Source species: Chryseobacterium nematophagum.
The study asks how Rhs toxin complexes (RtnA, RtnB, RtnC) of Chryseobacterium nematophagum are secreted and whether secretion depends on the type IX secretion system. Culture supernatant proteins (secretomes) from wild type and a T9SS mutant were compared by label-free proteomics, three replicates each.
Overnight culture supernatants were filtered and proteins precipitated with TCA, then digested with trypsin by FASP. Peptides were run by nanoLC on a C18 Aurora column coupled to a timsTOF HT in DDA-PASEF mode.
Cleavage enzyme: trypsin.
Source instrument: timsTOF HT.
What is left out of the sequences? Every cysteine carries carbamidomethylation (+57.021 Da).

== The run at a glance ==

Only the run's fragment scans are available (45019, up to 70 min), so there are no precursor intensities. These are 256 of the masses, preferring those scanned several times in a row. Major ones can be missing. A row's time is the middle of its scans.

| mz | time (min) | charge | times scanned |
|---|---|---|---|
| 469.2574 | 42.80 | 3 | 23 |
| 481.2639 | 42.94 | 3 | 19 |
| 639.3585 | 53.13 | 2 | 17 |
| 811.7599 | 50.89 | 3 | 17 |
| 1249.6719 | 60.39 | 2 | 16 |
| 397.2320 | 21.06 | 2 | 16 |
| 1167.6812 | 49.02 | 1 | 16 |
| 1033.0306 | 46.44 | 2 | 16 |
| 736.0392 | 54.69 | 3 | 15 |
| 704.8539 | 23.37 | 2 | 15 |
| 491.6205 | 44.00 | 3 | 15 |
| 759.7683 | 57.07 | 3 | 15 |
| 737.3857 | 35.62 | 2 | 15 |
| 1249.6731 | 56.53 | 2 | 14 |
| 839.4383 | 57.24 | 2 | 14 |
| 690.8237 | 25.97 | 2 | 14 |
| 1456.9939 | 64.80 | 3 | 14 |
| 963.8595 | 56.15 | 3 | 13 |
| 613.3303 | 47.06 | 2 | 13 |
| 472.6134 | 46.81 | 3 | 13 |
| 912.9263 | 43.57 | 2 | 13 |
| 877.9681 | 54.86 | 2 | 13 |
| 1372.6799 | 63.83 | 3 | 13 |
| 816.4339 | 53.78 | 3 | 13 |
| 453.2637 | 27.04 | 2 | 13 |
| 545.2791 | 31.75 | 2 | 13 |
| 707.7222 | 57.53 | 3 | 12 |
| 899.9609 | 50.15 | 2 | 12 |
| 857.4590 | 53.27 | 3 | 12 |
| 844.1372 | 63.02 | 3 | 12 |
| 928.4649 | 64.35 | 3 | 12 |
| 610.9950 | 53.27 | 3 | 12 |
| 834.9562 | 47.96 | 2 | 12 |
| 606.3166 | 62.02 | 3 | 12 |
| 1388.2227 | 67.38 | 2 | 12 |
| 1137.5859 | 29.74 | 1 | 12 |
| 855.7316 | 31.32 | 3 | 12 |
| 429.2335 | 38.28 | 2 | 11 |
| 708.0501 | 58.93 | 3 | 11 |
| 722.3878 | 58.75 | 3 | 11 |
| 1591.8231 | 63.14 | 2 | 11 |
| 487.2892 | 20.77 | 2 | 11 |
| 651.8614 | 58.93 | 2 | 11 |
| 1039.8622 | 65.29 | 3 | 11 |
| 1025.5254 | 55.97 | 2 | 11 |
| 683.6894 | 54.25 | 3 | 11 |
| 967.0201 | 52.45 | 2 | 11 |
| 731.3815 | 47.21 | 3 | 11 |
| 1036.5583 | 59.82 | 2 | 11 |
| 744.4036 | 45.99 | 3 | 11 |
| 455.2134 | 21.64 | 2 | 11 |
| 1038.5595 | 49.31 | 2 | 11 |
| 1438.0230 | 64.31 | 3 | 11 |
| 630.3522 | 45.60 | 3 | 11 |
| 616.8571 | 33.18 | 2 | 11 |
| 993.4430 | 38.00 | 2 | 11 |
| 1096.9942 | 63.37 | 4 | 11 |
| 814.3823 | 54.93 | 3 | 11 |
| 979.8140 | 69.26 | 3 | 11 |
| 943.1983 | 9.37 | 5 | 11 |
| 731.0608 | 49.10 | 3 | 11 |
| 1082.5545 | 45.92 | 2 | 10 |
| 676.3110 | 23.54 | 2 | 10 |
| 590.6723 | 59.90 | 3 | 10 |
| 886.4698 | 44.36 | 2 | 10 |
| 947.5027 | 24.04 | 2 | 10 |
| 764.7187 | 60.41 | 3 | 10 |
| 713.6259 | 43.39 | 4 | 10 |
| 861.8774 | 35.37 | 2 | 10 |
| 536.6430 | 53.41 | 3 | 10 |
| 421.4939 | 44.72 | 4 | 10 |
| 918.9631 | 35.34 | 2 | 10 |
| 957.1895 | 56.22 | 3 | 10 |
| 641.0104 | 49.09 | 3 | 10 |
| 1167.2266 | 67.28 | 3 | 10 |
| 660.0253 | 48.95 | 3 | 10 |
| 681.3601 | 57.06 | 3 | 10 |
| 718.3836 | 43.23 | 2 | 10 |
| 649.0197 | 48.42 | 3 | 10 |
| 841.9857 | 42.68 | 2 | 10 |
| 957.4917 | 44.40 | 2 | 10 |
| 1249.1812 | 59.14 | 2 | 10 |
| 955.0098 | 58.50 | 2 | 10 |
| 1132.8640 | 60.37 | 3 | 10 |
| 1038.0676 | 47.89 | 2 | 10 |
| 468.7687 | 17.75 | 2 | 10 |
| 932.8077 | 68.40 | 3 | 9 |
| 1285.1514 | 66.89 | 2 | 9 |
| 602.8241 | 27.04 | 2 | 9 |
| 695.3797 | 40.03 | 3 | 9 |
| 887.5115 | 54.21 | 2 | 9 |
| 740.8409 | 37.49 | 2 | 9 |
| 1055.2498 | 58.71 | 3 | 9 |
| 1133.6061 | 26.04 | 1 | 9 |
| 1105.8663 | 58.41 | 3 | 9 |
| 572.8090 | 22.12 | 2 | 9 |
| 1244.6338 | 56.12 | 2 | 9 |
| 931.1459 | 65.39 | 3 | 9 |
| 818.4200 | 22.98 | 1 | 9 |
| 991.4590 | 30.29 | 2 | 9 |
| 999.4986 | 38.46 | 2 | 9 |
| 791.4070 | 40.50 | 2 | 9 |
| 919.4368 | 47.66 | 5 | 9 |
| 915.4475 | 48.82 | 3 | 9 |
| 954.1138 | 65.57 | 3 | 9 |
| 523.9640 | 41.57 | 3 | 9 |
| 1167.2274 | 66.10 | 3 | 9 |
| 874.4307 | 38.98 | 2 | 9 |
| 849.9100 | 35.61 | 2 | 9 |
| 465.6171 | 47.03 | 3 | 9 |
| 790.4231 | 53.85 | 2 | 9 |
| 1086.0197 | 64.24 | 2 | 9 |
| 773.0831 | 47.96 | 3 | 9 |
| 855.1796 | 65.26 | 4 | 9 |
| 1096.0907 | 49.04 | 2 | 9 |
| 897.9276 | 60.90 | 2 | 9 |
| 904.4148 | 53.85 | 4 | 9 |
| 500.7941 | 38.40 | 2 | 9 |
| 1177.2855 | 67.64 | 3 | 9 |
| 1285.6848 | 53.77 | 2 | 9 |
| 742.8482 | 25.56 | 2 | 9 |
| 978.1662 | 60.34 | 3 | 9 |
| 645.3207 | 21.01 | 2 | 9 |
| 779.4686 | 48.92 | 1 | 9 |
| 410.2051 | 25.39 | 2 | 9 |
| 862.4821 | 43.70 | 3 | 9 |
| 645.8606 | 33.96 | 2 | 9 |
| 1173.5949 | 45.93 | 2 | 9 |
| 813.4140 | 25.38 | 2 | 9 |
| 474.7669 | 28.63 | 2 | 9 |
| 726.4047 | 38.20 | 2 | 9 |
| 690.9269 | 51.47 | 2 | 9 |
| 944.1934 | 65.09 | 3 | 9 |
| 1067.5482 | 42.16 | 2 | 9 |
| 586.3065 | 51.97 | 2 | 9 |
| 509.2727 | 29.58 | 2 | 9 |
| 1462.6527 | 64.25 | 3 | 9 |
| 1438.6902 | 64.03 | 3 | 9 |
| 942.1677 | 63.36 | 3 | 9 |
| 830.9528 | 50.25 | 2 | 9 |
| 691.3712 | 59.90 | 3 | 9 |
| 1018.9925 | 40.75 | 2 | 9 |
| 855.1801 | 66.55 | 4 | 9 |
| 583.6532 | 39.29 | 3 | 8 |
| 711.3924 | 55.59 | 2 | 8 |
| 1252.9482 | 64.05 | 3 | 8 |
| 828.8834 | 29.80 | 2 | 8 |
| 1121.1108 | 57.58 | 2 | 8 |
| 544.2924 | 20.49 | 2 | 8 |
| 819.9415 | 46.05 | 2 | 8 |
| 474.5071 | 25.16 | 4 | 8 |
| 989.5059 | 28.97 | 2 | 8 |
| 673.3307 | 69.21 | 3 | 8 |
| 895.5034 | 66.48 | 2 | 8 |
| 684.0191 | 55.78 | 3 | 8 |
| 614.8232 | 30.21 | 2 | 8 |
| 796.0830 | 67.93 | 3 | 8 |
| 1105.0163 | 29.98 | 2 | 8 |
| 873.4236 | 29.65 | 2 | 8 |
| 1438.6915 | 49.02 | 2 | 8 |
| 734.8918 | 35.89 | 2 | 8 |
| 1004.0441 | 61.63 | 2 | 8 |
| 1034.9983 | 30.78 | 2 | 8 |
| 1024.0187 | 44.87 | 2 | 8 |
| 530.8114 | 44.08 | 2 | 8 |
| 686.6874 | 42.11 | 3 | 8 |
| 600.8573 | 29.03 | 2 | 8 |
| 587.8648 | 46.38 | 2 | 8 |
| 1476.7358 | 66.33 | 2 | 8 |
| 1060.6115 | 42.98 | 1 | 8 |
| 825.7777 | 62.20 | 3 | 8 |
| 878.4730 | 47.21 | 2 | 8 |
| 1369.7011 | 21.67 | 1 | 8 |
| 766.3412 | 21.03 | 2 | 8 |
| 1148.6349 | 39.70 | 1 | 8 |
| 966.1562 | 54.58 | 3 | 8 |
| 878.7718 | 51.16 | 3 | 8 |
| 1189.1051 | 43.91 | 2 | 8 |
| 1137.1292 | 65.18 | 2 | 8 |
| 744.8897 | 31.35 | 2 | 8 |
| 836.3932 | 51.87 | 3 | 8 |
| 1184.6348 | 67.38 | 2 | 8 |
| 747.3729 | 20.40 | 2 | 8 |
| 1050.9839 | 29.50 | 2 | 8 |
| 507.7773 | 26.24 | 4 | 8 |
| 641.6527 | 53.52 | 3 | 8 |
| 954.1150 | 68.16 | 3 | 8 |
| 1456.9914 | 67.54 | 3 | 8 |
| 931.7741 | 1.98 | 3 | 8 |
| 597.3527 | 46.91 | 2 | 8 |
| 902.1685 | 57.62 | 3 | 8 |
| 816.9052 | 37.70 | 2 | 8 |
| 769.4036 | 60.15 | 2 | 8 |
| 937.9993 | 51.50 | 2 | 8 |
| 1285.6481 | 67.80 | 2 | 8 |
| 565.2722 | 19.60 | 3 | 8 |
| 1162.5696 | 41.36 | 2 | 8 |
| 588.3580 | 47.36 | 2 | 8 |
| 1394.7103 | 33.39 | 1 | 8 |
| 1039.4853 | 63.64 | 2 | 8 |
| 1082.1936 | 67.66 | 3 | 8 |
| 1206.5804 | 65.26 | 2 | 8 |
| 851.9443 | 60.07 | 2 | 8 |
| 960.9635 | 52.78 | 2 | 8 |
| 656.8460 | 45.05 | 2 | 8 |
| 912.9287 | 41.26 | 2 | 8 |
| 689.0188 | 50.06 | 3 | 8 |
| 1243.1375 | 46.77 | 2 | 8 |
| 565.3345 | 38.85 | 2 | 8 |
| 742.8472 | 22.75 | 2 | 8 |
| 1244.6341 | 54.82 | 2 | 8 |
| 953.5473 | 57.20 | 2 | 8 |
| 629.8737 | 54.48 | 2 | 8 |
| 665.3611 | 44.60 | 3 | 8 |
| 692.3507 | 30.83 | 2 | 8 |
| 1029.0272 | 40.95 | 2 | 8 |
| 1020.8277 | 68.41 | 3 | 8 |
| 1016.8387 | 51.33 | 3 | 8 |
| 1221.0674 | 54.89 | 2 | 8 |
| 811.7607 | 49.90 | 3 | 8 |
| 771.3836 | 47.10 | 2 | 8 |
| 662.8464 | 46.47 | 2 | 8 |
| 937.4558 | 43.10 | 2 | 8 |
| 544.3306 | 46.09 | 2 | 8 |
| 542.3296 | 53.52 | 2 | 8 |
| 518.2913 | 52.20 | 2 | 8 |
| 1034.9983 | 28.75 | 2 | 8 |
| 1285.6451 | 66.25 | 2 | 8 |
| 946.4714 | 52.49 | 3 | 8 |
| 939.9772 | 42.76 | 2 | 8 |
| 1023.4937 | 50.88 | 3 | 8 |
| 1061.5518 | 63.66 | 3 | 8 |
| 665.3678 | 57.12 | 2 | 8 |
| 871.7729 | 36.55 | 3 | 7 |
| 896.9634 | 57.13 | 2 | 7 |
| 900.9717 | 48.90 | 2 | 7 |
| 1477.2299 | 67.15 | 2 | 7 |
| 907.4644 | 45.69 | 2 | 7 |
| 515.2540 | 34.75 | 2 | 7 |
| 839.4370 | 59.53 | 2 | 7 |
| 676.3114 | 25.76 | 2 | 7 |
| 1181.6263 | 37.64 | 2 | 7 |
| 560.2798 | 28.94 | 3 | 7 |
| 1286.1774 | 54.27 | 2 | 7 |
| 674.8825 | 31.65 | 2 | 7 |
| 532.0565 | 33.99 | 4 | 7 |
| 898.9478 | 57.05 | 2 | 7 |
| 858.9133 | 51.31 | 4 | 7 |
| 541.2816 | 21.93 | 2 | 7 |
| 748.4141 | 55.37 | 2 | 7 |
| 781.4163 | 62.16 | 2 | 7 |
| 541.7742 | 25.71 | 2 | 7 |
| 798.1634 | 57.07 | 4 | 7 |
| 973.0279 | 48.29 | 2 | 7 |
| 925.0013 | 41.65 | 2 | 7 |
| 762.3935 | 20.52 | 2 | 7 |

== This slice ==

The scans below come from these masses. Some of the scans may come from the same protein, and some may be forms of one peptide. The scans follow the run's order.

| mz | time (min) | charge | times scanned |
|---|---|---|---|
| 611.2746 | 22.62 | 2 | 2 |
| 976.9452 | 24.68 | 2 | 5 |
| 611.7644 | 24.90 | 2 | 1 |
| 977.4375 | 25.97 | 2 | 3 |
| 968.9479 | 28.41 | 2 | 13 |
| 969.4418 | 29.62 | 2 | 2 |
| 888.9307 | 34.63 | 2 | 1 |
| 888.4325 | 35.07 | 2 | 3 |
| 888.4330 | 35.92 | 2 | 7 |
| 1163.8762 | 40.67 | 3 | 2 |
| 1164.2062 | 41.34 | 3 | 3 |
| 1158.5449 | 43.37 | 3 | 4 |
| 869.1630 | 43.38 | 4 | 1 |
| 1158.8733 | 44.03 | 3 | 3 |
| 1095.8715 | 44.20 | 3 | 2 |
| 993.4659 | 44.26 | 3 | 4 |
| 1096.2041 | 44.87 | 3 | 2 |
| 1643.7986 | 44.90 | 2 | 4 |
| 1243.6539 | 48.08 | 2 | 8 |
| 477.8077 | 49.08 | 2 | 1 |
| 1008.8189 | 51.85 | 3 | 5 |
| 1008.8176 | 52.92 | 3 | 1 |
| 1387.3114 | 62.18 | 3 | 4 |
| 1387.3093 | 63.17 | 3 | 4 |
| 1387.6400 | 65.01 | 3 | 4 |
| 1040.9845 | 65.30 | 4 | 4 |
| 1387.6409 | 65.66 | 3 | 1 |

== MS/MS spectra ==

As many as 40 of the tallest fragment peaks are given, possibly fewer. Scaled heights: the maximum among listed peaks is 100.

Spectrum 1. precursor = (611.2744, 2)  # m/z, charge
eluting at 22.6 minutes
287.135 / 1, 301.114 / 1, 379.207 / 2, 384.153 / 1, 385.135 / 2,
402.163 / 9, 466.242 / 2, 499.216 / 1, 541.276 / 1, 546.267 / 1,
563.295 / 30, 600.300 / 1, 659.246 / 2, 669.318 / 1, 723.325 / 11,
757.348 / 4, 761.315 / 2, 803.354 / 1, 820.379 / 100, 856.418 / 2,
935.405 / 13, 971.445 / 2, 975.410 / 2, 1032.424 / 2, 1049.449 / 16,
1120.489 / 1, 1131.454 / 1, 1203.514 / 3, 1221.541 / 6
Labelled peaks:
  379.207 y(3)
  466.242 y(4)
  563.295 y(5)
  723.325 y(6)
  820.379 y(7)
  935.405 y(8)
  1049.449 y(9)
  1120.489 y(10)
  287.135 b(3)
  402.163 b(4)
  499.216 b(5)
  659.246 b(6)
  546.267 y(5)-NH3
  803.354 y(7)-NH3
  1032.424 y(9)-NH3
  384.153 b(4)-H2O
  385.135 b(4)-NH3
  1221.541 precursor
  301.114 internal-AND
Likeliest peptide: TANDPCPSGFR
Probability correct: 0.99
Other candidates: none in contention

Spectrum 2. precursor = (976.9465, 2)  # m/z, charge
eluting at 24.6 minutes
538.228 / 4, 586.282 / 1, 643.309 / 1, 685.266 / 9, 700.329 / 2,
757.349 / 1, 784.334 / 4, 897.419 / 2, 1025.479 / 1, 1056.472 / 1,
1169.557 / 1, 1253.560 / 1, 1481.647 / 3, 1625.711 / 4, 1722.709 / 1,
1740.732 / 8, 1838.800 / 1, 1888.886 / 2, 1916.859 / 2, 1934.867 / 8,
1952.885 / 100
Labelled peaks:
  538.228 y(5)
  685.266 y(6)
  784.334 y(7)
  897.419 y(8)
  1025.479 y(9)
  1253.560 y(12)
  1481.647 y(16)
  1625.711 y(18)
  1740.732 y(19)
  586.282 b(7)
  643.309 b(8)
  700.329 b(9)
  757.349 b(10)
  1056.472 b(13)
  1169.557 b(14)
  1722.709 y(19)-H2O
  1952.885 precursor
Likeliest peptide: IVDGSGGGGGGNQLVM(+15.99)CGSSK
Probability correct: 0.99
Other candidates: none in contention

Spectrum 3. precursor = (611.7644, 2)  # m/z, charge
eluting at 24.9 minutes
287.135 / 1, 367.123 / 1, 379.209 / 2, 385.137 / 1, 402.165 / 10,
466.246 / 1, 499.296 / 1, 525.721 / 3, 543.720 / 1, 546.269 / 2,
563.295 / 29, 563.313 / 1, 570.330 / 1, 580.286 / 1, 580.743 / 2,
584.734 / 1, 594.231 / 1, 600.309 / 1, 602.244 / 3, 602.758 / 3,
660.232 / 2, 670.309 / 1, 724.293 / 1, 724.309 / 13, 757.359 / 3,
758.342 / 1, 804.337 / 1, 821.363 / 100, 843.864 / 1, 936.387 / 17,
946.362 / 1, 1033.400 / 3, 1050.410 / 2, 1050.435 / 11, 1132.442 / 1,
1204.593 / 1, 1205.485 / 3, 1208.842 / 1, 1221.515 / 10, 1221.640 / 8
Labelled peaks: nothing assigned
Likeliest peptide: no peptide assigned

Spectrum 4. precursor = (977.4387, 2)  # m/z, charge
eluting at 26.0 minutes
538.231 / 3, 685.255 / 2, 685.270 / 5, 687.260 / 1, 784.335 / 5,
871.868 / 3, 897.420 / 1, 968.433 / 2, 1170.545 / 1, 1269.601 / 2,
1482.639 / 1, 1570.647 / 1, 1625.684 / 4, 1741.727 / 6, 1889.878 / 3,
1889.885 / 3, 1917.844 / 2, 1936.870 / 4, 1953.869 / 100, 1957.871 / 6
Labelled peaks:
  538.231 y(5)
  685.270 y(6)
  784.335 y(7)
  897.420 y(8)
  1482.639 y(16)
  1741.727 y(19)
  1170.545 b(14)
  1269.601 b(15)
  968.433 precursor-H2O²⁺
  1953.869 precursor
Likeliest peptide: IVDGSGGGGGGNQ(+0.98)LVM(+15.99)CGSSK
Probability correct: 0.45
Other candidates: IVDGSGGGGGGN(+0.98)QLVM(+15.99)CGSSK [0.35]

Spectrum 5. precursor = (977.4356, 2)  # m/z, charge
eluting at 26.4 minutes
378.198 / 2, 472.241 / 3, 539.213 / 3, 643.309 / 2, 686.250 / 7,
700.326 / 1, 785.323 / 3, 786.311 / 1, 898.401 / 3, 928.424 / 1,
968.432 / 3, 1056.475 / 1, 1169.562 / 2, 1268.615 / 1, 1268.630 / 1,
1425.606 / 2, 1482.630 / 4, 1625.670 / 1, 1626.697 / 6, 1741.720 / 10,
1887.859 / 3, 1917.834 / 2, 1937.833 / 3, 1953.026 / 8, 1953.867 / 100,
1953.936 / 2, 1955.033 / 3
Labelled peaks: nothing assigned
Likeliest peptide: none found

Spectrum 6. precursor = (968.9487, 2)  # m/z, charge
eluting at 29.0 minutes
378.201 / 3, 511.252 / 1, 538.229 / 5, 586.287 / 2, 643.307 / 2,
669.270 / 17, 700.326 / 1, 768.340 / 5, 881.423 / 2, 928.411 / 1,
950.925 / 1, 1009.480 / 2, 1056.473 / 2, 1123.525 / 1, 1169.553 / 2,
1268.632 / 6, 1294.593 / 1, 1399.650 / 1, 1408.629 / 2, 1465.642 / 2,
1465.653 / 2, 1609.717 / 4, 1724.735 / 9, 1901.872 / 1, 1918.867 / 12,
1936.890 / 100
Relative to scan 2, this peptide measures about 16.00 Da lighter. Shared peaks include scan 2's b(7), b(8), b(9), b(13), b(14) and y(5). Shifted by that mass: that scan's y(6) to 669.270, y(7) to 768.340, y(8) to 881.423, y(9) to 1009.480, y(16) to 1465.653.
Labelled peaks:
  378.201 y(4)
  538.229 y(5)
  669.270 y(6)
  768.340 y(7)
  881.423 y(8)
  1009.480 y(9)
  1123.525 y(10)
  1294.593 y(13)
  1408.629 y(15)
  1465.653 y(16)
  1609.717 y(18)
  1724.735 y(19)
  586.287 b(7)
  643.307 b(8)
  700.326 b(9)
  928.411 b(12)
  1056.473 b(13)
  1169.553 b(14)
  1268.632 b(15)
  1399.650 b(16)
  511.252 b(6)-H2O
  1936.890 precursor
Likeliest peptide: IVDGSGGGGGGNQLVMCGSSK
Probability correct: 0.99
Other candidates: none in contention

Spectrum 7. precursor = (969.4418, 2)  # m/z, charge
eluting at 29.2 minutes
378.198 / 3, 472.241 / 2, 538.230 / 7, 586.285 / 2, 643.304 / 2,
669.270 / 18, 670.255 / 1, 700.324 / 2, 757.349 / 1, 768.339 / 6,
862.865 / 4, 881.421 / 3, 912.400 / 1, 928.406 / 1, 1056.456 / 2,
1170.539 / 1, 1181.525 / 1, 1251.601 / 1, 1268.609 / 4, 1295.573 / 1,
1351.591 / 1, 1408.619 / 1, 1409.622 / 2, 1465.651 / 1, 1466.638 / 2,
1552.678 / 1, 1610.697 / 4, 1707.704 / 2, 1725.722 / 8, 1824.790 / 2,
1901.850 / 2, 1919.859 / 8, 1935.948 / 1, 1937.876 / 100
Against scan 6, the neutral mass is about 0.99 Da heavier. Recurring here: scan 6's b(8), b(9), b(12), y(4), y(5), y(6), y(7) and y(8). Shifted by that mass: that scan's b(14) to 1170.539, y(13) to 1295.573, y(15) to 1409.622, y(16) to 1466.638, y(18) to 1610.697.
Labelled peaks:
  378.198 y(4)
  538.230 y(5)
  669.270 y(6)
  768.339 y(7)
  881.421 y(8)
  1181.525 y(11)
  1295.573 y(13)
  1409.622 y(15)
  1466.638 y(16)
  1610.697 y(18)
  1725.722 y(19)
  1824.790 y(20)
  472.241 b(5)
  586.285 b(7)
  643.304 b(8)
  700.324 b(9)
  757.349 b(10)
  928.406 b(12)
  1170.539 b(14)
  1707.704 y(19)-H2O
  1251.601 b(15)-H2O
  1937.876 precursor
Likeliest peptide: IVDGSGGGGGGNQ(+0.98)LVMCGSSK
Probability correct: 0.85
Other candidates: IVDGSGGGGGGN(+0.98)QLVMCGSSK [0.10]

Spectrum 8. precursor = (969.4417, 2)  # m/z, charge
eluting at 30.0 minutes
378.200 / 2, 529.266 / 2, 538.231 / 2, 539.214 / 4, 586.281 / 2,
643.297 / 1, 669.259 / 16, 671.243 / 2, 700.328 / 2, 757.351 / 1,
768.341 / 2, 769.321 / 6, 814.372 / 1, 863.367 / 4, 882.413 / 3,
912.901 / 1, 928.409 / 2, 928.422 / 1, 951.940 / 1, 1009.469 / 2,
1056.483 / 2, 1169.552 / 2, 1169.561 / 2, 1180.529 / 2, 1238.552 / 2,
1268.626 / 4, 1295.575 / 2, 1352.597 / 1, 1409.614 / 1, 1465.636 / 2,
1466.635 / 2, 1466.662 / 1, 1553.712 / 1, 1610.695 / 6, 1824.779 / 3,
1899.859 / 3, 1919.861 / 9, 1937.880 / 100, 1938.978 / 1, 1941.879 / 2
Labelled peaks: nothing assigned
Likeliest peptide: no peptide assigned

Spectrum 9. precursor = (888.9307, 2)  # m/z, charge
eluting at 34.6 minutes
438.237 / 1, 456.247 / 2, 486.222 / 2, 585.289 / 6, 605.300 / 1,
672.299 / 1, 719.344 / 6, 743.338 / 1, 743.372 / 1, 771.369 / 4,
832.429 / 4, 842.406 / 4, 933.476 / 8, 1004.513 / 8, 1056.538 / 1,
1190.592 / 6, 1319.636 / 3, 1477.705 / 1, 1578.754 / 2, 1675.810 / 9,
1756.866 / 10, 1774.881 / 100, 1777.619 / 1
Labelled peaks:
  456.247 b(5)
  585.289 b(6)
  771.369 b(7)
  842.406 b(8)
  1056.538 b(10)
  438.237 b(5)-H2O
  743.372 a(7)
Likeliest peptide: VPTSAEWATLNTN(+0.98)NTR as its M+1 isotope
Probability correct: 0.25
Other candidates: VPTSAEWATLNTNN(+0.98)TR as its M+1 isotope [0.20]; VPTSAEWATLNTN(+0.98)N(+0.98)TR [0.05]; VPTSAEWATLN(+0.98)TN(+0.98)NTR [0.05]

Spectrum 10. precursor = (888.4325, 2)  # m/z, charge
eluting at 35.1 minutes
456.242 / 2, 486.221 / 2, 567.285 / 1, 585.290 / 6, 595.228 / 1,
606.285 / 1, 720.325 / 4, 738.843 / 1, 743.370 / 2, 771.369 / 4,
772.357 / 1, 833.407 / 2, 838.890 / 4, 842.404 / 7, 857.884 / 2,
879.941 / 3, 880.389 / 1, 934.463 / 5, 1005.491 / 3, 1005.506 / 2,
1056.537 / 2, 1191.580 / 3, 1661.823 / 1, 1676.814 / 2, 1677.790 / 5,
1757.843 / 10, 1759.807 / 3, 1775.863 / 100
Labelled peaks:
  606.285 y(5)
  720.325 y(6)
  833.407 y(7)
  934.463 y(8)
  1005.491 y(9)
  1191.580 y(10)
  1676.814 y(15)
  838.890 y(15)²⁺
  456.242 b(5)
  585.290 b(6)
  771.369 b(7)
  842.404 b(8)
  1056.537 b(10)
  567.285 b(6)-H2O
  743.370 a(7)
  1775.863 precursor
  486.221 internal-PTSAE
Likeliest peptide: VPTSAEWATLNTN(+0.98)NTR
Probability correct: 0.50
Other candidates: VPTSAEWATLNTNN(+0.98)TR [0.45]

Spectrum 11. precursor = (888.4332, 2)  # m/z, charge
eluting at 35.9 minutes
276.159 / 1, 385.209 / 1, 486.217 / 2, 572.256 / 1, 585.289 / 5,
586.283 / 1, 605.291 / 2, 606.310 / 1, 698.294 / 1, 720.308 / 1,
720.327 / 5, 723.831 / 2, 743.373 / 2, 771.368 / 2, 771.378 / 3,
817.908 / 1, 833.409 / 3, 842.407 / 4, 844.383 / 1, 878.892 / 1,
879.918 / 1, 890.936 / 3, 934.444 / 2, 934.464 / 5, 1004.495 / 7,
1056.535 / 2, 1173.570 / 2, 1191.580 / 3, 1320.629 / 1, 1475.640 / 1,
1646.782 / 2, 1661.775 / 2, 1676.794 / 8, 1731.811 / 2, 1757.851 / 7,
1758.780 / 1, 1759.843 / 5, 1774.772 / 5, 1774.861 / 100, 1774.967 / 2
Labelled peaks:
  605.291 y(5)
  720.327 y(6)
  833.409 y(7)
  934.464 y(8)
  1191.580 y(10)
  1320.629 y(11)
  1676.794 y(15)
  385.209 b(4)
  585.289 b(6)
  771.368 b(7)
  842.407 b(8)
  1056.535 b(10)
  1173.570 y(10)-H2O
  743.373 a(7)
  879.918 precursor-NH3²⁺
  486.217 internal-PTSAE
Likeliest peptide: VPTSAEWATLN(+0.98)TNNTR
Probability correct: 0.80
Other candidates: VPTSAEWATLNTN(+0.98)NTR [0.10]; VPTSAEWATLNTNN(+0.98)TR [0.10]

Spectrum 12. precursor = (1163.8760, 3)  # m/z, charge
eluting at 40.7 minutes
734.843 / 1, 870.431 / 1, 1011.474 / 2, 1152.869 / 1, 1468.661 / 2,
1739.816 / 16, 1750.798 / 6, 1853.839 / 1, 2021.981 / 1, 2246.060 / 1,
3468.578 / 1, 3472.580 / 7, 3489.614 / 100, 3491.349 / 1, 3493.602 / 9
Labelled peaks:
  1739.816 y(15)
  1853.839 y(16)
  2021.981 y(18)
  1011.474 y(18)²⁺
  1468.661 b(13)
  734.843 b(13)²⁺
  1750.798 b(16)
  2246.060 y(20)-H2O
  3489.614 precursor
Likeliest peptide: AWM(+15.99)THNLGADINQPANPPTQATTGNYYQWGR
Probability correct: 0.60
Other candidates: none in contention

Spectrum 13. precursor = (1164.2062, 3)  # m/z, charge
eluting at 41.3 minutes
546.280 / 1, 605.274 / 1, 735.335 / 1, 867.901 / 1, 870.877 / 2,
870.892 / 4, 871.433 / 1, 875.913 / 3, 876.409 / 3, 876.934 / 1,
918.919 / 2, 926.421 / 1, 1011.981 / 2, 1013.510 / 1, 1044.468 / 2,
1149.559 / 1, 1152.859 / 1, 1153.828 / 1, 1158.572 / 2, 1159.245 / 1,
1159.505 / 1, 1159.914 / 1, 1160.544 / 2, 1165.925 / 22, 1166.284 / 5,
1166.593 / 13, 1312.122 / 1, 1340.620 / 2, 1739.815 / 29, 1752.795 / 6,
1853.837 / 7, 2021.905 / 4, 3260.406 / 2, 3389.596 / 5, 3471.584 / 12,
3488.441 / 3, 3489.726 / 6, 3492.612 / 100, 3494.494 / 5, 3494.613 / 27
Labelled peaks:
  546.280 y(4)
  1739.815 y(15)
  1853.837 y(16)
  1340.620 b(12)
  875.913 b(16)²⁺
  918.919 y(16)-NH3²⁺
  605.274 b(11)-NH3²⁺
  876.409 b(16)²⁺ isotope
Likeliest peptide: AWM(+15.99)THNLGADINQPANPPTQATTGNYYQWGR as its M+1 isotope
Probability correct: 0.15
Other candidates: AWM(+15.99)THNLGADINQPANPPTQATTGN(+0.98)YYQWGR [0.15]; AWM(+15.99)THNLGADINQ(+0.98)PANPPTQATTGNYYQWGR [0.10]; AWM(+15.99)THNLGADINQPAN(+0.98)PPTQATTGNYYQWGR [0.10]

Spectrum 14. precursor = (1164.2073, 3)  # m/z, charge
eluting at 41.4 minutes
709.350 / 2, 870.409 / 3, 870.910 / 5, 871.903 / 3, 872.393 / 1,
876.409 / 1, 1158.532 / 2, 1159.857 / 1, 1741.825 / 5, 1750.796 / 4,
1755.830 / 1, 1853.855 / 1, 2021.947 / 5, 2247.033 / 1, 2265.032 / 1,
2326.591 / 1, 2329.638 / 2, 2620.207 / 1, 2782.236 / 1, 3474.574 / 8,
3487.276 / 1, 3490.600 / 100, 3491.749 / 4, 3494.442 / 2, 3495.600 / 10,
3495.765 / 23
Labelled peaks:
  709.350 y(5)
  872.393 y(6)
  1853.855 y(16)
  2021.947 y(18)
  2620.207 y(24)
  870.409 b(7)
  1750.796 b(16)
  2247.033 y(20)-NH3
Likeliest peptide: AWM(+15.99)THNLGADINQPANPPTQATTGNYYQWGR as its M+1 isotope
Probability correct: 0.60
Other candidates: none in contention

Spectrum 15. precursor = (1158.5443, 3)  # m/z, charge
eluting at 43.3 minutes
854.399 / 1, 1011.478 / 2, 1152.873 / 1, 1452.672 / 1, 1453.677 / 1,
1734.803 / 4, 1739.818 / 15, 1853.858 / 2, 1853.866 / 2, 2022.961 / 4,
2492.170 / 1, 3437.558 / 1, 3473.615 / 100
Labelled peaks:
  1739.818 y(15)
  1853.858 y(16)
  1011.478 y(18)²⁺
  2492.170 y(22)
  854.399 b(7)
  1452.672 b(13)
  1734.803 b(16)
  1152.873 precursor-NH3³⁺
  3473.615 precursor
  1453.677 b(13) isotope
Likeliest peptide: AWMTHNLGADINQPANPPTQATTGNYYQWGR
Probability correct: 0.60
Other candidates: none in contention

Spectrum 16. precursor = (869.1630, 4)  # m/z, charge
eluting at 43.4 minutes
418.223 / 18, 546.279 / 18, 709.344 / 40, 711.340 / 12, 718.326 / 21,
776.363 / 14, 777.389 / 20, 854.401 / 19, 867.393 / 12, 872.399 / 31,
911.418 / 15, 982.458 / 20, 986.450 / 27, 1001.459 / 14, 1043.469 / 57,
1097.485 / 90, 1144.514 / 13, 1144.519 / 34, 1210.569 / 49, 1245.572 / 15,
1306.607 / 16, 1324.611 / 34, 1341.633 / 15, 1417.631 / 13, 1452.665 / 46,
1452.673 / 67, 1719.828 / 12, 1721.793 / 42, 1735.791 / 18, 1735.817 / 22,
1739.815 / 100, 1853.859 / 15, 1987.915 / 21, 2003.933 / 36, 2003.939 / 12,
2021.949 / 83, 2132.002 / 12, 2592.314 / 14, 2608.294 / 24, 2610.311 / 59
Labelled peaks:
  418.223 y(3)
  546.279 y(4)
  709.344 y(5)
  872.399 y(6)
  986.450 y(7)
  1043.469 y(8)
  1144.519 y(9)
  1245.572 y(10)
  1739.815 y(15)
  1853.859 y(16)
  2021.949 y(18)
  854.401 b(7)
  911.418 b(8)
  982.458 b(9)
  1097.485 b(10)
  1210.569 b(11)
  1324.611 b(12)
  1452.665 b(13)
  1721.793 y(15)-H2O
  2003.933 y(18)-H2O
  2132.002 y(19)-H2O
  1306.607 b(12)-H2O
  718.326 b(13)-NH3²⁺
Likeliest peptide: AWMTHNLGADINQPANPPTQATTGNYYQWGR
Probability correct: 0.99
Other candidates: none in contention

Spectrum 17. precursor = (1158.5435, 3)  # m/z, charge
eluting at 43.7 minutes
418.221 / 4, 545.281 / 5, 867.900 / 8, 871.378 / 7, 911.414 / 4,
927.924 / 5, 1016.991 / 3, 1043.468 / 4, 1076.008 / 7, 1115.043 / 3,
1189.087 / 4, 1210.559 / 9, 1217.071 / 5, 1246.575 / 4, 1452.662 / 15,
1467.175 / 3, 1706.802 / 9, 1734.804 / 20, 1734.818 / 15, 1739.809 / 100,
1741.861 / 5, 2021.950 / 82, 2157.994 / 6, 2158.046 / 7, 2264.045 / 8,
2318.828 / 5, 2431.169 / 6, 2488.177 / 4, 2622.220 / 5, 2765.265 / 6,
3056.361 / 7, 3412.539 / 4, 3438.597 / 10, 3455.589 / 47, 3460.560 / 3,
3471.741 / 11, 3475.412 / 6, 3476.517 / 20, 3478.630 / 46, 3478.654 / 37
The same neutral mass as scan 16, in a different charge state and at about the same time. Recurring here: scan 16's b(8), b(11), b(13), y(3), y(8), y(15) and y(18).
Labelled peaks:
  418.221 y(3)
  1043.468 y(8)
  1739.809 y(15)
  2021.950 y(18)
  2264.045 y(20)
  1189.087 y(21)²⁺
  1246.575 y(22)²⁺
  911.414 b(8)
  1210.559 b(11)
  1452.662 b(13)
  1734.804 b(16)
  867.900 b(16)²⁺
  2157.994 b(20)
  1115.043 b(21)²⁺
  2431.169 b(23)
  2488.177 b(24)
  2765.265 b(26)
  3056.361 b(28)
  1706.802 a(16)
Likeliest peptide: AWMTHNLGADINQPANPPTQATTGNYYQWGR
Probability correct: 0.90
Other candidates: none in contention

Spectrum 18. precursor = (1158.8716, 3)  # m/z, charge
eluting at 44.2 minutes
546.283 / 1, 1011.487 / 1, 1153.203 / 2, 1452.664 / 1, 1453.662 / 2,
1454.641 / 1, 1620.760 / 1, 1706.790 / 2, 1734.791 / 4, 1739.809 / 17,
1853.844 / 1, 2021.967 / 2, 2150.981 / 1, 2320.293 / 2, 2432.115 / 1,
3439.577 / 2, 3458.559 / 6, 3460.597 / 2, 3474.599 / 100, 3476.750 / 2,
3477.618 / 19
Labelled peaks:
  546.283 y(4)
  1739.809 y(15)
  1853.844 y(16)
  2021.967 y(18)
  1011.487 y(18)²⁺
  1452.664 b(13)
  1620.760 b(15)
  1734.791 b(16)
  1453.662 b(13) isotope
Likeliest peptide: AWMTHNLGADINQPANPPTQATTGNYYQWGR as its M+1 isotope
Probability correct: 0.60
Other candidates: none in contention

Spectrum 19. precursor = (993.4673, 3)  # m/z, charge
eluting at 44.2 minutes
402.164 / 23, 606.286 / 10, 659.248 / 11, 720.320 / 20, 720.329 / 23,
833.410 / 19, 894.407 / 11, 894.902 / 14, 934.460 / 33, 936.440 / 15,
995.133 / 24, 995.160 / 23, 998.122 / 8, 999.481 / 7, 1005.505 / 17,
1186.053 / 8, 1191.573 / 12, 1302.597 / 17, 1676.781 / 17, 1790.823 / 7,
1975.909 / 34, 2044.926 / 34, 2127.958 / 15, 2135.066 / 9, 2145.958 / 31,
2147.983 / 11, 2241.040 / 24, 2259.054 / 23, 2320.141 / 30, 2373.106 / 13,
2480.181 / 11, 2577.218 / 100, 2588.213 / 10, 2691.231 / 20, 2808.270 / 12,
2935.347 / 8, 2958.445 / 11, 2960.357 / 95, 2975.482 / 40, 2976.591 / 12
Labelled peaks:
  606.286 y(5)
  720.329 y(6)
  833.410 y(7)
  934.460 y(8)
  1005.505 y(9)
  1191.573 y(10)
  1676.781 y(15)
  2320.141 y(21)
  2480.181 y(22)
  2577.218 y(23)
  402.164 b(4)
  659.248 b(6)
  1302.597 b(12)
  894.407 b(17)²⁺
  2044.926 b(19)
  2145.958 b(20)
  2259.054 b(21)
  2373.106 b(22)
  2588.213 b(24)
  2127.958 b(20)-H2O
  2241.040 b(21)-H2O
  894.902 b(17)²⁺ isotope
Likeliest peptide: TANDPCPSGFRVPTSAEWATLNTNN(+0.98)TR
Probability correct: 0.45
Other candidates: TANDPCPSGFRVPTSAEWATLNTN(+0.98)NTR [0.40]

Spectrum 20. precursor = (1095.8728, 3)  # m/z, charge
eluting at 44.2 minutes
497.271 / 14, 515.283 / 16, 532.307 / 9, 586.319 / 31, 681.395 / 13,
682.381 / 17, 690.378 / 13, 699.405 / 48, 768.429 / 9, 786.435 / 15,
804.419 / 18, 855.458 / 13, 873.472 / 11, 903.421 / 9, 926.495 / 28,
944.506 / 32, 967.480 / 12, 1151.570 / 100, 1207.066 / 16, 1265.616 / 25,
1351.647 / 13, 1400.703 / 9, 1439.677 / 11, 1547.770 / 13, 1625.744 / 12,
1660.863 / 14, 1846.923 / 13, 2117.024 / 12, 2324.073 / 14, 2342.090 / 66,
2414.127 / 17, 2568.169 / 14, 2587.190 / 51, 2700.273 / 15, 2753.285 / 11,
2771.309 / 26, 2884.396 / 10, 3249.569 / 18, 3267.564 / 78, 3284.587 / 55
Labelled peaks:
  532.307 y(5)
  690.378 y(7)
  804.419 y(8)
  967.480 y(9)
  1151.570 y(11)
  1265.616 y(12)
  1439.677 y(14)
  1625.744 y(16)
  2342.090 y(23)
  1207.066 y(24)²⁺
  2587.190 y(26)
  2700.273 y(27)
  2771.309 y(28)
  2884.396 y(29)
  515.283 b(5)
  586.319 b(6)
  699.405 b(7)
  786.435 b(8)
  873.472 b(9)
  944.506 b(10)
  1400.703 b(15)
  1547.770 b(16)
  1660.863 b(17)
  1846.923 b(19)
  2324.073 y(23)-H2O
  2753.285 y(28)-H2O
  497.271 b(5)-H2O
  681.395 b(7)-H2O
  682.381 b(7)-NH3
  768.429 b(8)-H2O
  855.458 b(9)-H2O
  926.495 b(10)-H2O
  2117.024 b(22)-H2O
Likeliest peptide: ISNSIAISSAPNSSAFIDASSNPSYNGTTNIGK
Probability correct: 0.99
Other candidates: none in contention

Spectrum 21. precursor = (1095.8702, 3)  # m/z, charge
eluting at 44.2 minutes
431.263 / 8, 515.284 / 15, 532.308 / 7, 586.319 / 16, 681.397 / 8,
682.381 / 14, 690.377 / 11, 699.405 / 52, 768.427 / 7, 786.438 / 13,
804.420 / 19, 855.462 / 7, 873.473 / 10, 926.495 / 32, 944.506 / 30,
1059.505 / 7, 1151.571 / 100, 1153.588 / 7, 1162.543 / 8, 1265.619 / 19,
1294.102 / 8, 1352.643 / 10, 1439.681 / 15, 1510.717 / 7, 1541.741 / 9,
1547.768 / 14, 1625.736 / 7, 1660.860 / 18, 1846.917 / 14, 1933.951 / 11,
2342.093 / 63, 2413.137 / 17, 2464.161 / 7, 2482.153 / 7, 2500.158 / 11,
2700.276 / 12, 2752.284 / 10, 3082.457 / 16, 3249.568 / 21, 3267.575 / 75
Same precursor as scan 20 and at about the same time. Recurring here: that scan's y(7), y(8), y(11), y(12), y(14), y(16), y(23) and y(27).
Labelled peaks:
  431.263 y(4)
  532.308 y(5)
  690.377 y(7)
  804.420 y(8)
  1151.571 y(11)
  1265.619 y(12)
  1352.643 y(13)
  1439.681 y(14)
  1510.717 y(15)
  1625.736 y(16)
  2342.093 y(23)
  2413.137 y(24)
  2500.158 y(25)
  1294.102 y(26)²⁺
  2700.276 y(27)
  515.284 b(5)
  586.319 b(6)
  699.405 b(7)
  786.438 b(8)
  873.473 b(9)
  944.506 b(10)
  1547.768 b(16)
  1660.860 b(17)
  1846.917 b(19)
  1933.951 b(20)
  2482.153 b(25)
  3082.457 b(31)
  1162.543 y(23)-H2O²⁺
  681.397 b(7)-H2O
  682.381 b(7)-NH3
  768.427 b(8)-H2O
  855.462 b(9)-H2O
  926.495 b(10)-H2O
  2464.161 b(25)-H2O
Likeliest peptide: ISNSIAISSAPNSSAFIDASSNPSYNGTTNIGK
Probability correct: 0.99
Other candidates: none in contention

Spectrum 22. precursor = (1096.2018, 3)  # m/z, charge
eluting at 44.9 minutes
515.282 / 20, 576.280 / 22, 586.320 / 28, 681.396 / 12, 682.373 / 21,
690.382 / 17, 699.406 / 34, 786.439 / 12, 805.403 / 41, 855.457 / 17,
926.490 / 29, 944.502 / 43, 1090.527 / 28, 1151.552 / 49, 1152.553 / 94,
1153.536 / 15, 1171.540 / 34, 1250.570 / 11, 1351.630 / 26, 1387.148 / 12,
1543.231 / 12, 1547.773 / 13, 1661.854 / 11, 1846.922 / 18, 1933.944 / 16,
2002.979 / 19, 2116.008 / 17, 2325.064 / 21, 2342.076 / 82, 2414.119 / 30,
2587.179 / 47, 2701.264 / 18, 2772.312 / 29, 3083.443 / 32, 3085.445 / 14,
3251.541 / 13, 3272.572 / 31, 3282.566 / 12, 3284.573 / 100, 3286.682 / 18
Labelled peaks:
  690.382 y(7)
  805.403 y(8)
  1152.553 y(11)
  2414.119 y(24)
  2701.264 y(27)
  2772.312 y(28)
  515.282 b(5)
  586.320 b(6)
  699.406 b(7)
  786.439 b(8)
  944.502 b(10)
  1547.773 b(16)
  1846.922 b(19)
  1933.944 b(20)
  3083.443 b(31)
  2325.064 y(23)-H2O
  681.396 b(7)-H2O
  682.373 b(7)-NH3
  855.457 b(9)-H2O
  926.490 b(10)-H2O
  2002.979 b(21)-H2O
  1090.527 precursor-NH3³⁺
Likeliest peptide: ISNSIAISSAPNSSAFIDASSNPSYN(+0.98)GTTNIGK
Probability correct: 0.50
Other candidates: ISNSIAISSAPNSSAFIDASSNPSYNGTTNIGK as its M+1 isotope [0.40]

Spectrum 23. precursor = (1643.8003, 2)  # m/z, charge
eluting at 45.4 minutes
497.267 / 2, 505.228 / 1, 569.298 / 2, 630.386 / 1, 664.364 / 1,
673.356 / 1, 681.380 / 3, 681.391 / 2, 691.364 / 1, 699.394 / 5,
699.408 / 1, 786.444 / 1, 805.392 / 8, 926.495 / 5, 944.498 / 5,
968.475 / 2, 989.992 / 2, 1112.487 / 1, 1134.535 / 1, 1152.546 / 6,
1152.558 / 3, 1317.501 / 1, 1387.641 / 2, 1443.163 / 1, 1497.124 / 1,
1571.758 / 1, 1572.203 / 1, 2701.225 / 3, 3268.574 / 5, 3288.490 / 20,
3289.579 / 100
Relative to scan 20, this peptide measures about 0.99 Da heavier. The peaks in common include scan 20's b(7), b(8) and b(10). Moved by the same mass: that scan's y(7) to 691.364, y(8) to 805.392, y(9) to 968.475, y(11) to 1152.558, y(27) to 2701.225.
Labelled peaks:
  691.364 y(7)
  805.392 y(8)
  968.475 y(9)
  1152.558 y(11)
  2701.225 y(27)
  699.408 b(7)
  786.444 b(8)
  944.498 b(10)
  673.356 y(7)-H2O
  1134.535 y(11)-H2O
  497.267 b(5)-H2O
  569.298 b(6)-NH3
  681.391 b(7)-H2O
  926.495 b(10)-H2O
Likeliest peptide: ISNSIAISSAPNSSAFIDASSNPSYNGTTN(+0.98)IGK
Probability correct: 0.65
Other candidates: ISNSIAISSAPNSSAFIDASSNPSYN(+0.98)GTTNIGK [0.15]

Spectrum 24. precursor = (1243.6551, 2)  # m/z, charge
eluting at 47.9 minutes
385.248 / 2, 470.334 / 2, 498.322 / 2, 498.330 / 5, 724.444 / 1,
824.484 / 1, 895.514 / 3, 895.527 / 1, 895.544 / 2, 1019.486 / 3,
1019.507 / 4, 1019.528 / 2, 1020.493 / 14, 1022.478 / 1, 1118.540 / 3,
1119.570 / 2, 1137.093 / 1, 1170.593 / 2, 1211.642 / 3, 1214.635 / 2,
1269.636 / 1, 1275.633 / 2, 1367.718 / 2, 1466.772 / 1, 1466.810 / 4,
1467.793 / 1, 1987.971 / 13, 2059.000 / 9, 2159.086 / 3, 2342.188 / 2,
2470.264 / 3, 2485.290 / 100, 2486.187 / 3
Labelled peaks: nothing assigned
Likeliest peptide: unassigned
Part of the spectrum fits: TLIVAPQTAGCVGVVPM(+15.99)QCLQVK (2+, m/z 1243.14): b(5) 498.330, b(8) 824.484, b(9) 895.527, y(8) 1019.507, b(12) 1211.642, b(15) 1466.810, y(18) 1987.971

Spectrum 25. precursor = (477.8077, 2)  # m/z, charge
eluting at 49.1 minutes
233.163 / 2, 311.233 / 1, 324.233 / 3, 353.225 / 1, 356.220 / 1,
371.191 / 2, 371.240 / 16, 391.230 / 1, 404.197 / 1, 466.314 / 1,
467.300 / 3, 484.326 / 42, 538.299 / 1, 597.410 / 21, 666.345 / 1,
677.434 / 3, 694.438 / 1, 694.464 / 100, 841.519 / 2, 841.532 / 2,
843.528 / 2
Labelled peaks:
  371.240 y(3)
  484.326 y(4)
  597.410 y(5)
  694.464 y(6)
  841.532 y(7)
  466.314 y(4)-H2O
  467.300 y(4)-NH3
  677.434 y(6)-NH3
  233.163 a(2)
Likeliest peptide: IFPILPVR
Probability correct: 0.99
Other candidates: none in contention

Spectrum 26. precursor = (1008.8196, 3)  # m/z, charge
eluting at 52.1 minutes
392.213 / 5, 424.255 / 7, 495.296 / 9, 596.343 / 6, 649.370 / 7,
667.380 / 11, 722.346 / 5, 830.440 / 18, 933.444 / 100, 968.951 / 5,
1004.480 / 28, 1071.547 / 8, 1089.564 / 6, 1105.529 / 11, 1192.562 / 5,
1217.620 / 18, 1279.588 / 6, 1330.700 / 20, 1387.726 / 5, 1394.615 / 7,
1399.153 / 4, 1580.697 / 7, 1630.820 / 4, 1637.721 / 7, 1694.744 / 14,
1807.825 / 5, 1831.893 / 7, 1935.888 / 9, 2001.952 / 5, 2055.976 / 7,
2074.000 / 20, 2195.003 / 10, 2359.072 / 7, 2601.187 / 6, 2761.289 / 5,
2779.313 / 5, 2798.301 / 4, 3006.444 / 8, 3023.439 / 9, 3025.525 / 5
Labelled peaks:
  392.213 y(4)
  722.346 y(7)
  933.444 y(9)
  1004.480 y(10)
  1105.529 y(11)
  1192.562 y(12)
  1279.588 y(13)
  1394.615 y(14)
  1580.697 y(15)
  1637.721 y(16)
  1694.744 y(17)
  1807.825 y(18)
  1935.888 y(20)
  2195.003 y(23)
  2601.187 y(27)
  1399.153 y(29)²⁺
  424.255 b(4)
  495.296 b(5)
  596.343 b(6)
  667.380 b(7)
  830.440 b(8)
  1089.564 b(11)
  1217.620 b(13)
  1330.700 b(14)
  1387.726 b(15)
  1630.820 b(17)
  2779.313 y(29)-H2O
  649.370 b(7)-H2O
  1071.547 b(11)-H2O
  2074.000 b(22)-H2O
Likeliest peptide: INPVATAYSTAGAIGGWDSSTAPNGSWSASK
Probability correct: 0.99
Other candidates: none in contention

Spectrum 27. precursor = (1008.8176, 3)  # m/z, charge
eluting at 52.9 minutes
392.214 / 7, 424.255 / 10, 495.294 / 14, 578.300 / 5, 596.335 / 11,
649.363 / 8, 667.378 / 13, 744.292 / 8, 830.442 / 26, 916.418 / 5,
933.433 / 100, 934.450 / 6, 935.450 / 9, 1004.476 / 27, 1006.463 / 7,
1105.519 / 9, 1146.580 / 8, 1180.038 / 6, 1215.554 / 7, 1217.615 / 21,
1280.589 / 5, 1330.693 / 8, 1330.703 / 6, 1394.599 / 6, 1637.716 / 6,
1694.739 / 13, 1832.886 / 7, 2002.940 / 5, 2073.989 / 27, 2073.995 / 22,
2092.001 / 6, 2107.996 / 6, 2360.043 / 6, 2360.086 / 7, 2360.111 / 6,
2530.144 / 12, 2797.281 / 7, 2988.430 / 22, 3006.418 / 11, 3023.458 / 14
Same precursor as scan 26. Recurring here: that scan's b(14), y(4), y(9), y(10), y(11), y(14), y(16) and y(17).
Labelled peaks:
  392.214 y(4)
  578.300 y(5)
  933.433 y(9)
  1004.476 y(10)
  1105.519 y(11)
  1394.599 y(14)
  1637.716 y(16)
  1694.739 y(17)
  2107.996 y(22)
  2530.144 y(26)
  2797.281 y(29)
  424.255 b(4)
  495.294 b(5)
  596.335 b(6)
  667.378 b(7)
  830.442 b(8)
  1146.580 b(12)
  1217.615 b(13)
  1330.703 b(14)
  1832.886 b(19)
  2092.001 b(22)
  2360.111 b(25)
  916.418 y(9)-NH3
  649.363 b(7)-H2O
  2002.940 b(21)-H2O
  2073.989 b(22)-H2O
Likeliest peptide: INPVATAYSTAGAIGGWDSSTAPNGSWSASK
Probability correct: 0.99
Other candidates: none in contention

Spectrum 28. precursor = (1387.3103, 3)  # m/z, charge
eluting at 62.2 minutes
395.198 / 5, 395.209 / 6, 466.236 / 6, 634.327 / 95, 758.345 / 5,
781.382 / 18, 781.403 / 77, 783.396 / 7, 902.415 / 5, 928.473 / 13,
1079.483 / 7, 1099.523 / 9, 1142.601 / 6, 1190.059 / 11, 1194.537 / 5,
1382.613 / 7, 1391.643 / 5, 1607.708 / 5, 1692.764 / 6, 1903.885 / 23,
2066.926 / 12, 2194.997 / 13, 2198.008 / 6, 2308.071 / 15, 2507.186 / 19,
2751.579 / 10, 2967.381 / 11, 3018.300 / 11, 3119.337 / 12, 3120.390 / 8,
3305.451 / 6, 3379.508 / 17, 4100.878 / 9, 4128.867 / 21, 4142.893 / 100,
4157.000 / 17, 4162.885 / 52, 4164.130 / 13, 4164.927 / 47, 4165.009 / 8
Labelled peaks:
  395.198 y(3)
  466.236 y(4)
  634.327 y(6)
  781.403 y(7)
  928.473 y(8)
  1142.601 y(10)
  1903.885 y(17)
  2066.926 y(18)
  2194.997 y(19)
  2308.071 y(20)
  1190.059 y(21)²⁺
  2507.186 y(23)
  1079.483 b(11)
  1194.537 b(12)
  3018.300 b(29)
  3119.337 b(30)
  3379.508 b(32)
  1692.764 b(17)-H2O
Likeliest peptide: SNVGTFSTGLDDPTNFGAALQYTCTNNGNTLFFPAAGYR
Probability correct: 0.90
Other candidates: none in contention

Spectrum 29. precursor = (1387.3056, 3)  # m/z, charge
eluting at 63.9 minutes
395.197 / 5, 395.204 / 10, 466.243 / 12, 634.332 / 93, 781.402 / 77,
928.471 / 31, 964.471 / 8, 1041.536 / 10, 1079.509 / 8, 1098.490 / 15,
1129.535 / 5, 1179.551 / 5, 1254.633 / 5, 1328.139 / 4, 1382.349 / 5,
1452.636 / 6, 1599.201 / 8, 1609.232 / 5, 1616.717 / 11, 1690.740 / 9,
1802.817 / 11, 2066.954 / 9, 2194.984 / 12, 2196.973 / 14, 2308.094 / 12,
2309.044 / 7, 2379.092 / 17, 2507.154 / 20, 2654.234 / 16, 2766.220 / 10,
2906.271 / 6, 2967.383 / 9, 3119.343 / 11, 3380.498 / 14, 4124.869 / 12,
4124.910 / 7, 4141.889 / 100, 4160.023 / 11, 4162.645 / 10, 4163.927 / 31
The same precursor as scan 28, but 2 min later. Recurring here: that scan's y(4), y(6), y(7), y(8), y(18), y(19), y(20) and y(23).
Labelled peaks:
  395.204 y(3)
  466.243 y(4)
  634.332 y(6)
  781.402 y(7)
  928.471 y(8)
  1041.536 y(9)
  1802.817 y(16)
  2066.954 y(18)
  2194.984 y(19)
  2308.094 y(20)
  2379.092 y(21)
  2507.154 y(23)
  2654.234 y(24)
  964.471 b(10)
  1079.509 b(11)
  3119.343 b(30)
Likeliest peptide: SNVGTFSTGLDDPTNFGAALQYTCTNNGNTLFFPAAGYR
Probability correct: 0.90
Other candidates: none in contention

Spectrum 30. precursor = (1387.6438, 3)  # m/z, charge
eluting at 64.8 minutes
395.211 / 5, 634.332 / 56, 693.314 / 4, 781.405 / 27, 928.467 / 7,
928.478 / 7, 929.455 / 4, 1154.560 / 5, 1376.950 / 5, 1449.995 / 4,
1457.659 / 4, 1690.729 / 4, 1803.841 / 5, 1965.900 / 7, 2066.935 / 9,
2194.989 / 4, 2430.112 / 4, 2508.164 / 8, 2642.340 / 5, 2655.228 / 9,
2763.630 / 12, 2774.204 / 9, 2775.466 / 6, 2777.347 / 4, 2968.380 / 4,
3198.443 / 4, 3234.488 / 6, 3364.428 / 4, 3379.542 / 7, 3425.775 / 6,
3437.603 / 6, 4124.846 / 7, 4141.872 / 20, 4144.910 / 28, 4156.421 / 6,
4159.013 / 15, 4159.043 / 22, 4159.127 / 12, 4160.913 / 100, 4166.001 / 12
Labelled peaks:
  395.211 y(3)
  634.332 y(6)
  781.405 y(7)
  928.467 y(8)
  2066.935 y(18)
  2194.989 y(19)
  1154.560 y(20)²⁺
  693.314 b(7)
  1965.900 b(20)
  3379.542 b(32)
Likeliest peptide: SNVGTFSTGLDDPTNFGAALQYTCTNNGNTLFFPAAGYR as its M+1 isotope
Probability correct: 0.20
Other candidates: SNVGTFSTGLDDPTNFGAALQYTCTNN(+0.98)GNTLFFPAAGYR [0.20]; SNVGTFSTGLDDPTNFGAALQ(+0.98)YTCTNNGNTLFFPAAGYR [0.05]

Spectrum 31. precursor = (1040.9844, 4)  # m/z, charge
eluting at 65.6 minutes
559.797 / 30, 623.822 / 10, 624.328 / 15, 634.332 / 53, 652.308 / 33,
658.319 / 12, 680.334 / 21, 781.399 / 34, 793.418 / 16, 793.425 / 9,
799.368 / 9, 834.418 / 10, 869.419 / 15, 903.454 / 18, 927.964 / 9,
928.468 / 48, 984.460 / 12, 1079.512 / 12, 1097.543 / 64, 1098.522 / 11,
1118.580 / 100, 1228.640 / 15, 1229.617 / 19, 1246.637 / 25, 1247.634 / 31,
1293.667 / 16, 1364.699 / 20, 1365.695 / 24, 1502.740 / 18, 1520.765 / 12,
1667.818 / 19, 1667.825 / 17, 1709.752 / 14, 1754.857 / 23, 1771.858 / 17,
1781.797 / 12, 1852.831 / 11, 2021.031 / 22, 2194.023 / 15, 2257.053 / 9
Labelled peaks:
  634.332 y(6)
  781.399 y(7)
  928.468 y(8)
  1079.512 b(11)
  1781.797 b(18)
  1852.831 b(19)
  2257.053 b(22)
Likeliest peptide: SNVGTFSTGLDDPTNFGAALQYTCTNN(+0.98)GNTLFFPAAGYR
Probability correct: 0.25
Other candidates: SNVGTFSTGLDDPTNFGAALQYTCTNNGNTLFFPAAGYR as its M+1 isotope [0.15]; SNVGTFSTGLDDPTNFGAALQYTCTNNGN(+0.98)TLFFPAAGYR [0.05]; SNVGTFSTGLDDPTNFGAALQYTCTN(+0.98)NGNTLFFPAAGYR [0.05]

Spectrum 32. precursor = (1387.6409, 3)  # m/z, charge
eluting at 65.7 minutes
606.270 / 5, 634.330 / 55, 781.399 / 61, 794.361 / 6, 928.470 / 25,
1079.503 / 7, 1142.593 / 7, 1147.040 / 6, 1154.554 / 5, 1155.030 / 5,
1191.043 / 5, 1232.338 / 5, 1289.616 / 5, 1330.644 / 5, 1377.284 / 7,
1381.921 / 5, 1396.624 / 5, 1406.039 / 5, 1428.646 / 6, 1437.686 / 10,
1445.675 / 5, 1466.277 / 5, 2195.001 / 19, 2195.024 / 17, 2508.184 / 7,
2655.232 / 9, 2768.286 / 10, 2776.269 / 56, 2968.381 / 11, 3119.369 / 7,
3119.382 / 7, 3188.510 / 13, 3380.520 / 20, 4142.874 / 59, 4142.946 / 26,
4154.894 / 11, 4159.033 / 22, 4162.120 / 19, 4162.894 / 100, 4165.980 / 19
Labelled peaks:
  634.330 y(6)
  781.399 y(7)
  928.470 y(8)
  1142.593 y(10)
  2195.001 y(19)
  1154.554 y(20)²⁺
  2768.286 y(25)
  794.361 b(8)
  1079.503 b(11)
  3119.369 b(30)
Likeliest peptide: SNVGTFSTGLDDPTNFGAALQYTCTNNGNTLFFPAAGYR as its M+1 isotope
Probability correct: 0.40
Other candidates: SNVGTFSTGLDDPTNFGAALQYTCTNN(+0.98)GNTLFFPAAGYR [0.20]; SNVGTFSTGLDDPTN(+0.98)FGAALQYTCTNNGNTLFFPAAGYR [0.10]

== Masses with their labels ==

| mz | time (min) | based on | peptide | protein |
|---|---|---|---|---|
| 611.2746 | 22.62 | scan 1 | TANDPCPSGFR | Fibrobacter succinogenes major paralogous domain-containing protein (A0A3M7LE72) |
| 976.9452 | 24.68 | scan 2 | IVDGSGGGGGGNQLVM(+15.99)CGSSK | Fibrobacter succinogenes major paralogous domain-containing protein (A0A3M7LE72) |
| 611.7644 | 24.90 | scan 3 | not assigned | - |
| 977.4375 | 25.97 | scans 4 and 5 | IVDGSGGGGGGNQ(+0.98)LVM(+15.99)CGSSK (site uncertain) | Fibrobacter succinogenes major paralogous domain-containing protein (A0A3M7LE72) |
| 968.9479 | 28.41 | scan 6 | IVDGSGGGGGGNQLVMCGSSK | Fibrobacter succinogenes major paralogous domain-containing protein (A0A3M7LE72) |
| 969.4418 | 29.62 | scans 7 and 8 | IVDGSGGGGGGNQ(+0.98)LVMCGSSK (site uncertain) | Fibrobacter succinogenes major paralogous domain-containing protein (A0A3M7LE72) |
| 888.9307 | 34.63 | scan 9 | VPTSAEWATLNTN(+0.98)NTR as its M+1 isotope (only a guess) | Fibrobacter succinogenes major paralogous domain-containing protein (A0A3M7LE72), if the peptide is right |
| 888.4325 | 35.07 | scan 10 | VPTSAEWATLNTN(+0.98)NTR (site uncertain) | Fibrobacter succinogenes major paralogous domain-containing protein (A0A3M7LE72) |
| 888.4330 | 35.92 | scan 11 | VPTSAEWATLN(+0.98)TNNTR (site uncertain) | Fibrobacter succinogenes major paralogous domain-containing protein (A0A3M7LE72) |
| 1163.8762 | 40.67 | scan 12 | AWM(+15.99)THNLGADINQPANPPTQATTGNYYQWGR (uncertain) | Fibrobacter succinogenes major paralogous domain-containing protein (A0A3M7LE72), if the peptide is right |
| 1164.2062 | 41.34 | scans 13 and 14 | AWM(+15.99)THNLGADINQPANPPTQATTGNYYQWGR as its M+1 isotope (uncertain) | Fibrobacter succinogenes major paralogous domain-containing protein (A0A3M7LE72), if the peptide is right |
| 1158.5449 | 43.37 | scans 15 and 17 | AWMTHNLGADINQPANPPTQATTGNYYQWGR | Fibrobacter succinogenes major paralogous domain-containing protein (A0A3M7LE72) |
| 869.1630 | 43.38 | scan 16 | AWMTHNLGADINQPANPPTQATTGNYYQWGR | Fibrobacter succinogenes major paralogous domain-containing protein (A0A3M7LE72) |
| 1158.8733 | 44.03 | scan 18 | AWMTHNLGADINQPANPPTQATTGNYYQWGR as its M+1 isotope (uncertain) | Fibrobacter succinogenes major paralogous domain-containing protein (A0A3M7LE72), if the peptide is right |
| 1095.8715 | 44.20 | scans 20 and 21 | ISNSIAISSAPNSSAFIDASSNPSYNGTTNIGK | Fibrobacter succinogenes major paralogous domain-containing protein (A0A3M7LE72) |
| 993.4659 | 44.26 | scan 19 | TANDPCPSGFRVPTSAEWATLNTNN(+0.98)TR (site uncertain) | Fibrobacter succinogenes major paralogous domain-containing protein (A0A3M7LE72) |
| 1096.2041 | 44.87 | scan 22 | ISNSIAISSAPNSSAFIDASSNPSYN(+0.98)GTTNIGK (modification uncertain) | Fibrobacter succinogenes major paralogous domain-containing protein (A0A3M7LE72) |
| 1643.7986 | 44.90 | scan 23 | ISNSIAISSAPNSSAFIDASSNPSYNGTTN(+0.98)IGK (uncertain) | Fibrobacter succinogenes major paralogous domain-containing protein (A0A3M7LE72), if the peptide is right |
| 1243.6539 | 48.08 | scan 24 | not assigned | - |
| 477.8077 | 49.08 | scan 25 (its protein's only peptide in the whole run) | IFPILPVR | lon (rests on one peptide) |
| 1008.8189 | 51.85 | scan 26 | INPVATAYSTAGAIGGWDSSTAPNGSWSASK | Fibrobacter succinogenes major paralogous domain-containing protein (A0A3M7LE72) |
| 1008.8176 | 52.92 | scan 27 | INPVATAYSTAGAIGGWDSSTAPNGSWSASK | Fibrobacter succinogenes major paralogous domain-containing protein (A0A3M7LE72) |
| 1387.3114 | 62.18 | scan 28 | SNVGTFSTGLDDPTNFGAALQYTCTNNGNTLFFPAAGYR | Fibrobacter succinogenes major paralogous domain-containing protein (A0A3M7LE72) |
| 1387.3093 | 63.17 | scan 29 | SNVGTFSTGLDDPTNFGAALQYTCTNNGNTLFFPAAGYR | Fibrobacter succinogenes major paralogous domain-containing protein (A0A3M7LE72) |
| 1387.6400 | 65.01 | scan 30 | SNVGTFSTGLDDPTNFGAALQYTCTNNGNTLFFPAAGYR as its M+1 isotope (only a guess) | Fibrobacter succinogenes major paralogous domain-containing protein (A0A3M7LE72), if the peptide is right |
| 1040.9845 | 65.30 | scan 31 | SNVGTFSTGLDDPTNFGAALQYTCTNN(+0.98)GNTLFFPAAGYR (only a guess) | Fibrobacter succinogenes major paralogous domain-containing protein (A0A3M7LE72), if the peptide is right |
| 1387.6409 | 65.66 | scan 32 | SNVGTFSTGLDDPTNFGAALQYTCTNNGNTLFFPAAGYR as its M+1 isotope (only a guess) | Fibrobacter succinogenes major paralogous domain-containing protein (A0A3M7LE72), if the peptide is right |

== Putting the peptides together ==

- Scans 1, 2, 4, 6, 7, 10, 11, 16, 17, 19, 20, 21, 22, 26, 27, 28 and 29: 8 peptides of Fibrobacter succinogenes major paralogous domain-containing protein (D1632_03365, A0A3M7LE72). These scans cover residues 29-61 and 247-395 of its 454 residues. Scans 9, 12, 13, 14, 15, 18, 23, 30, 31 and 32 may belong here too.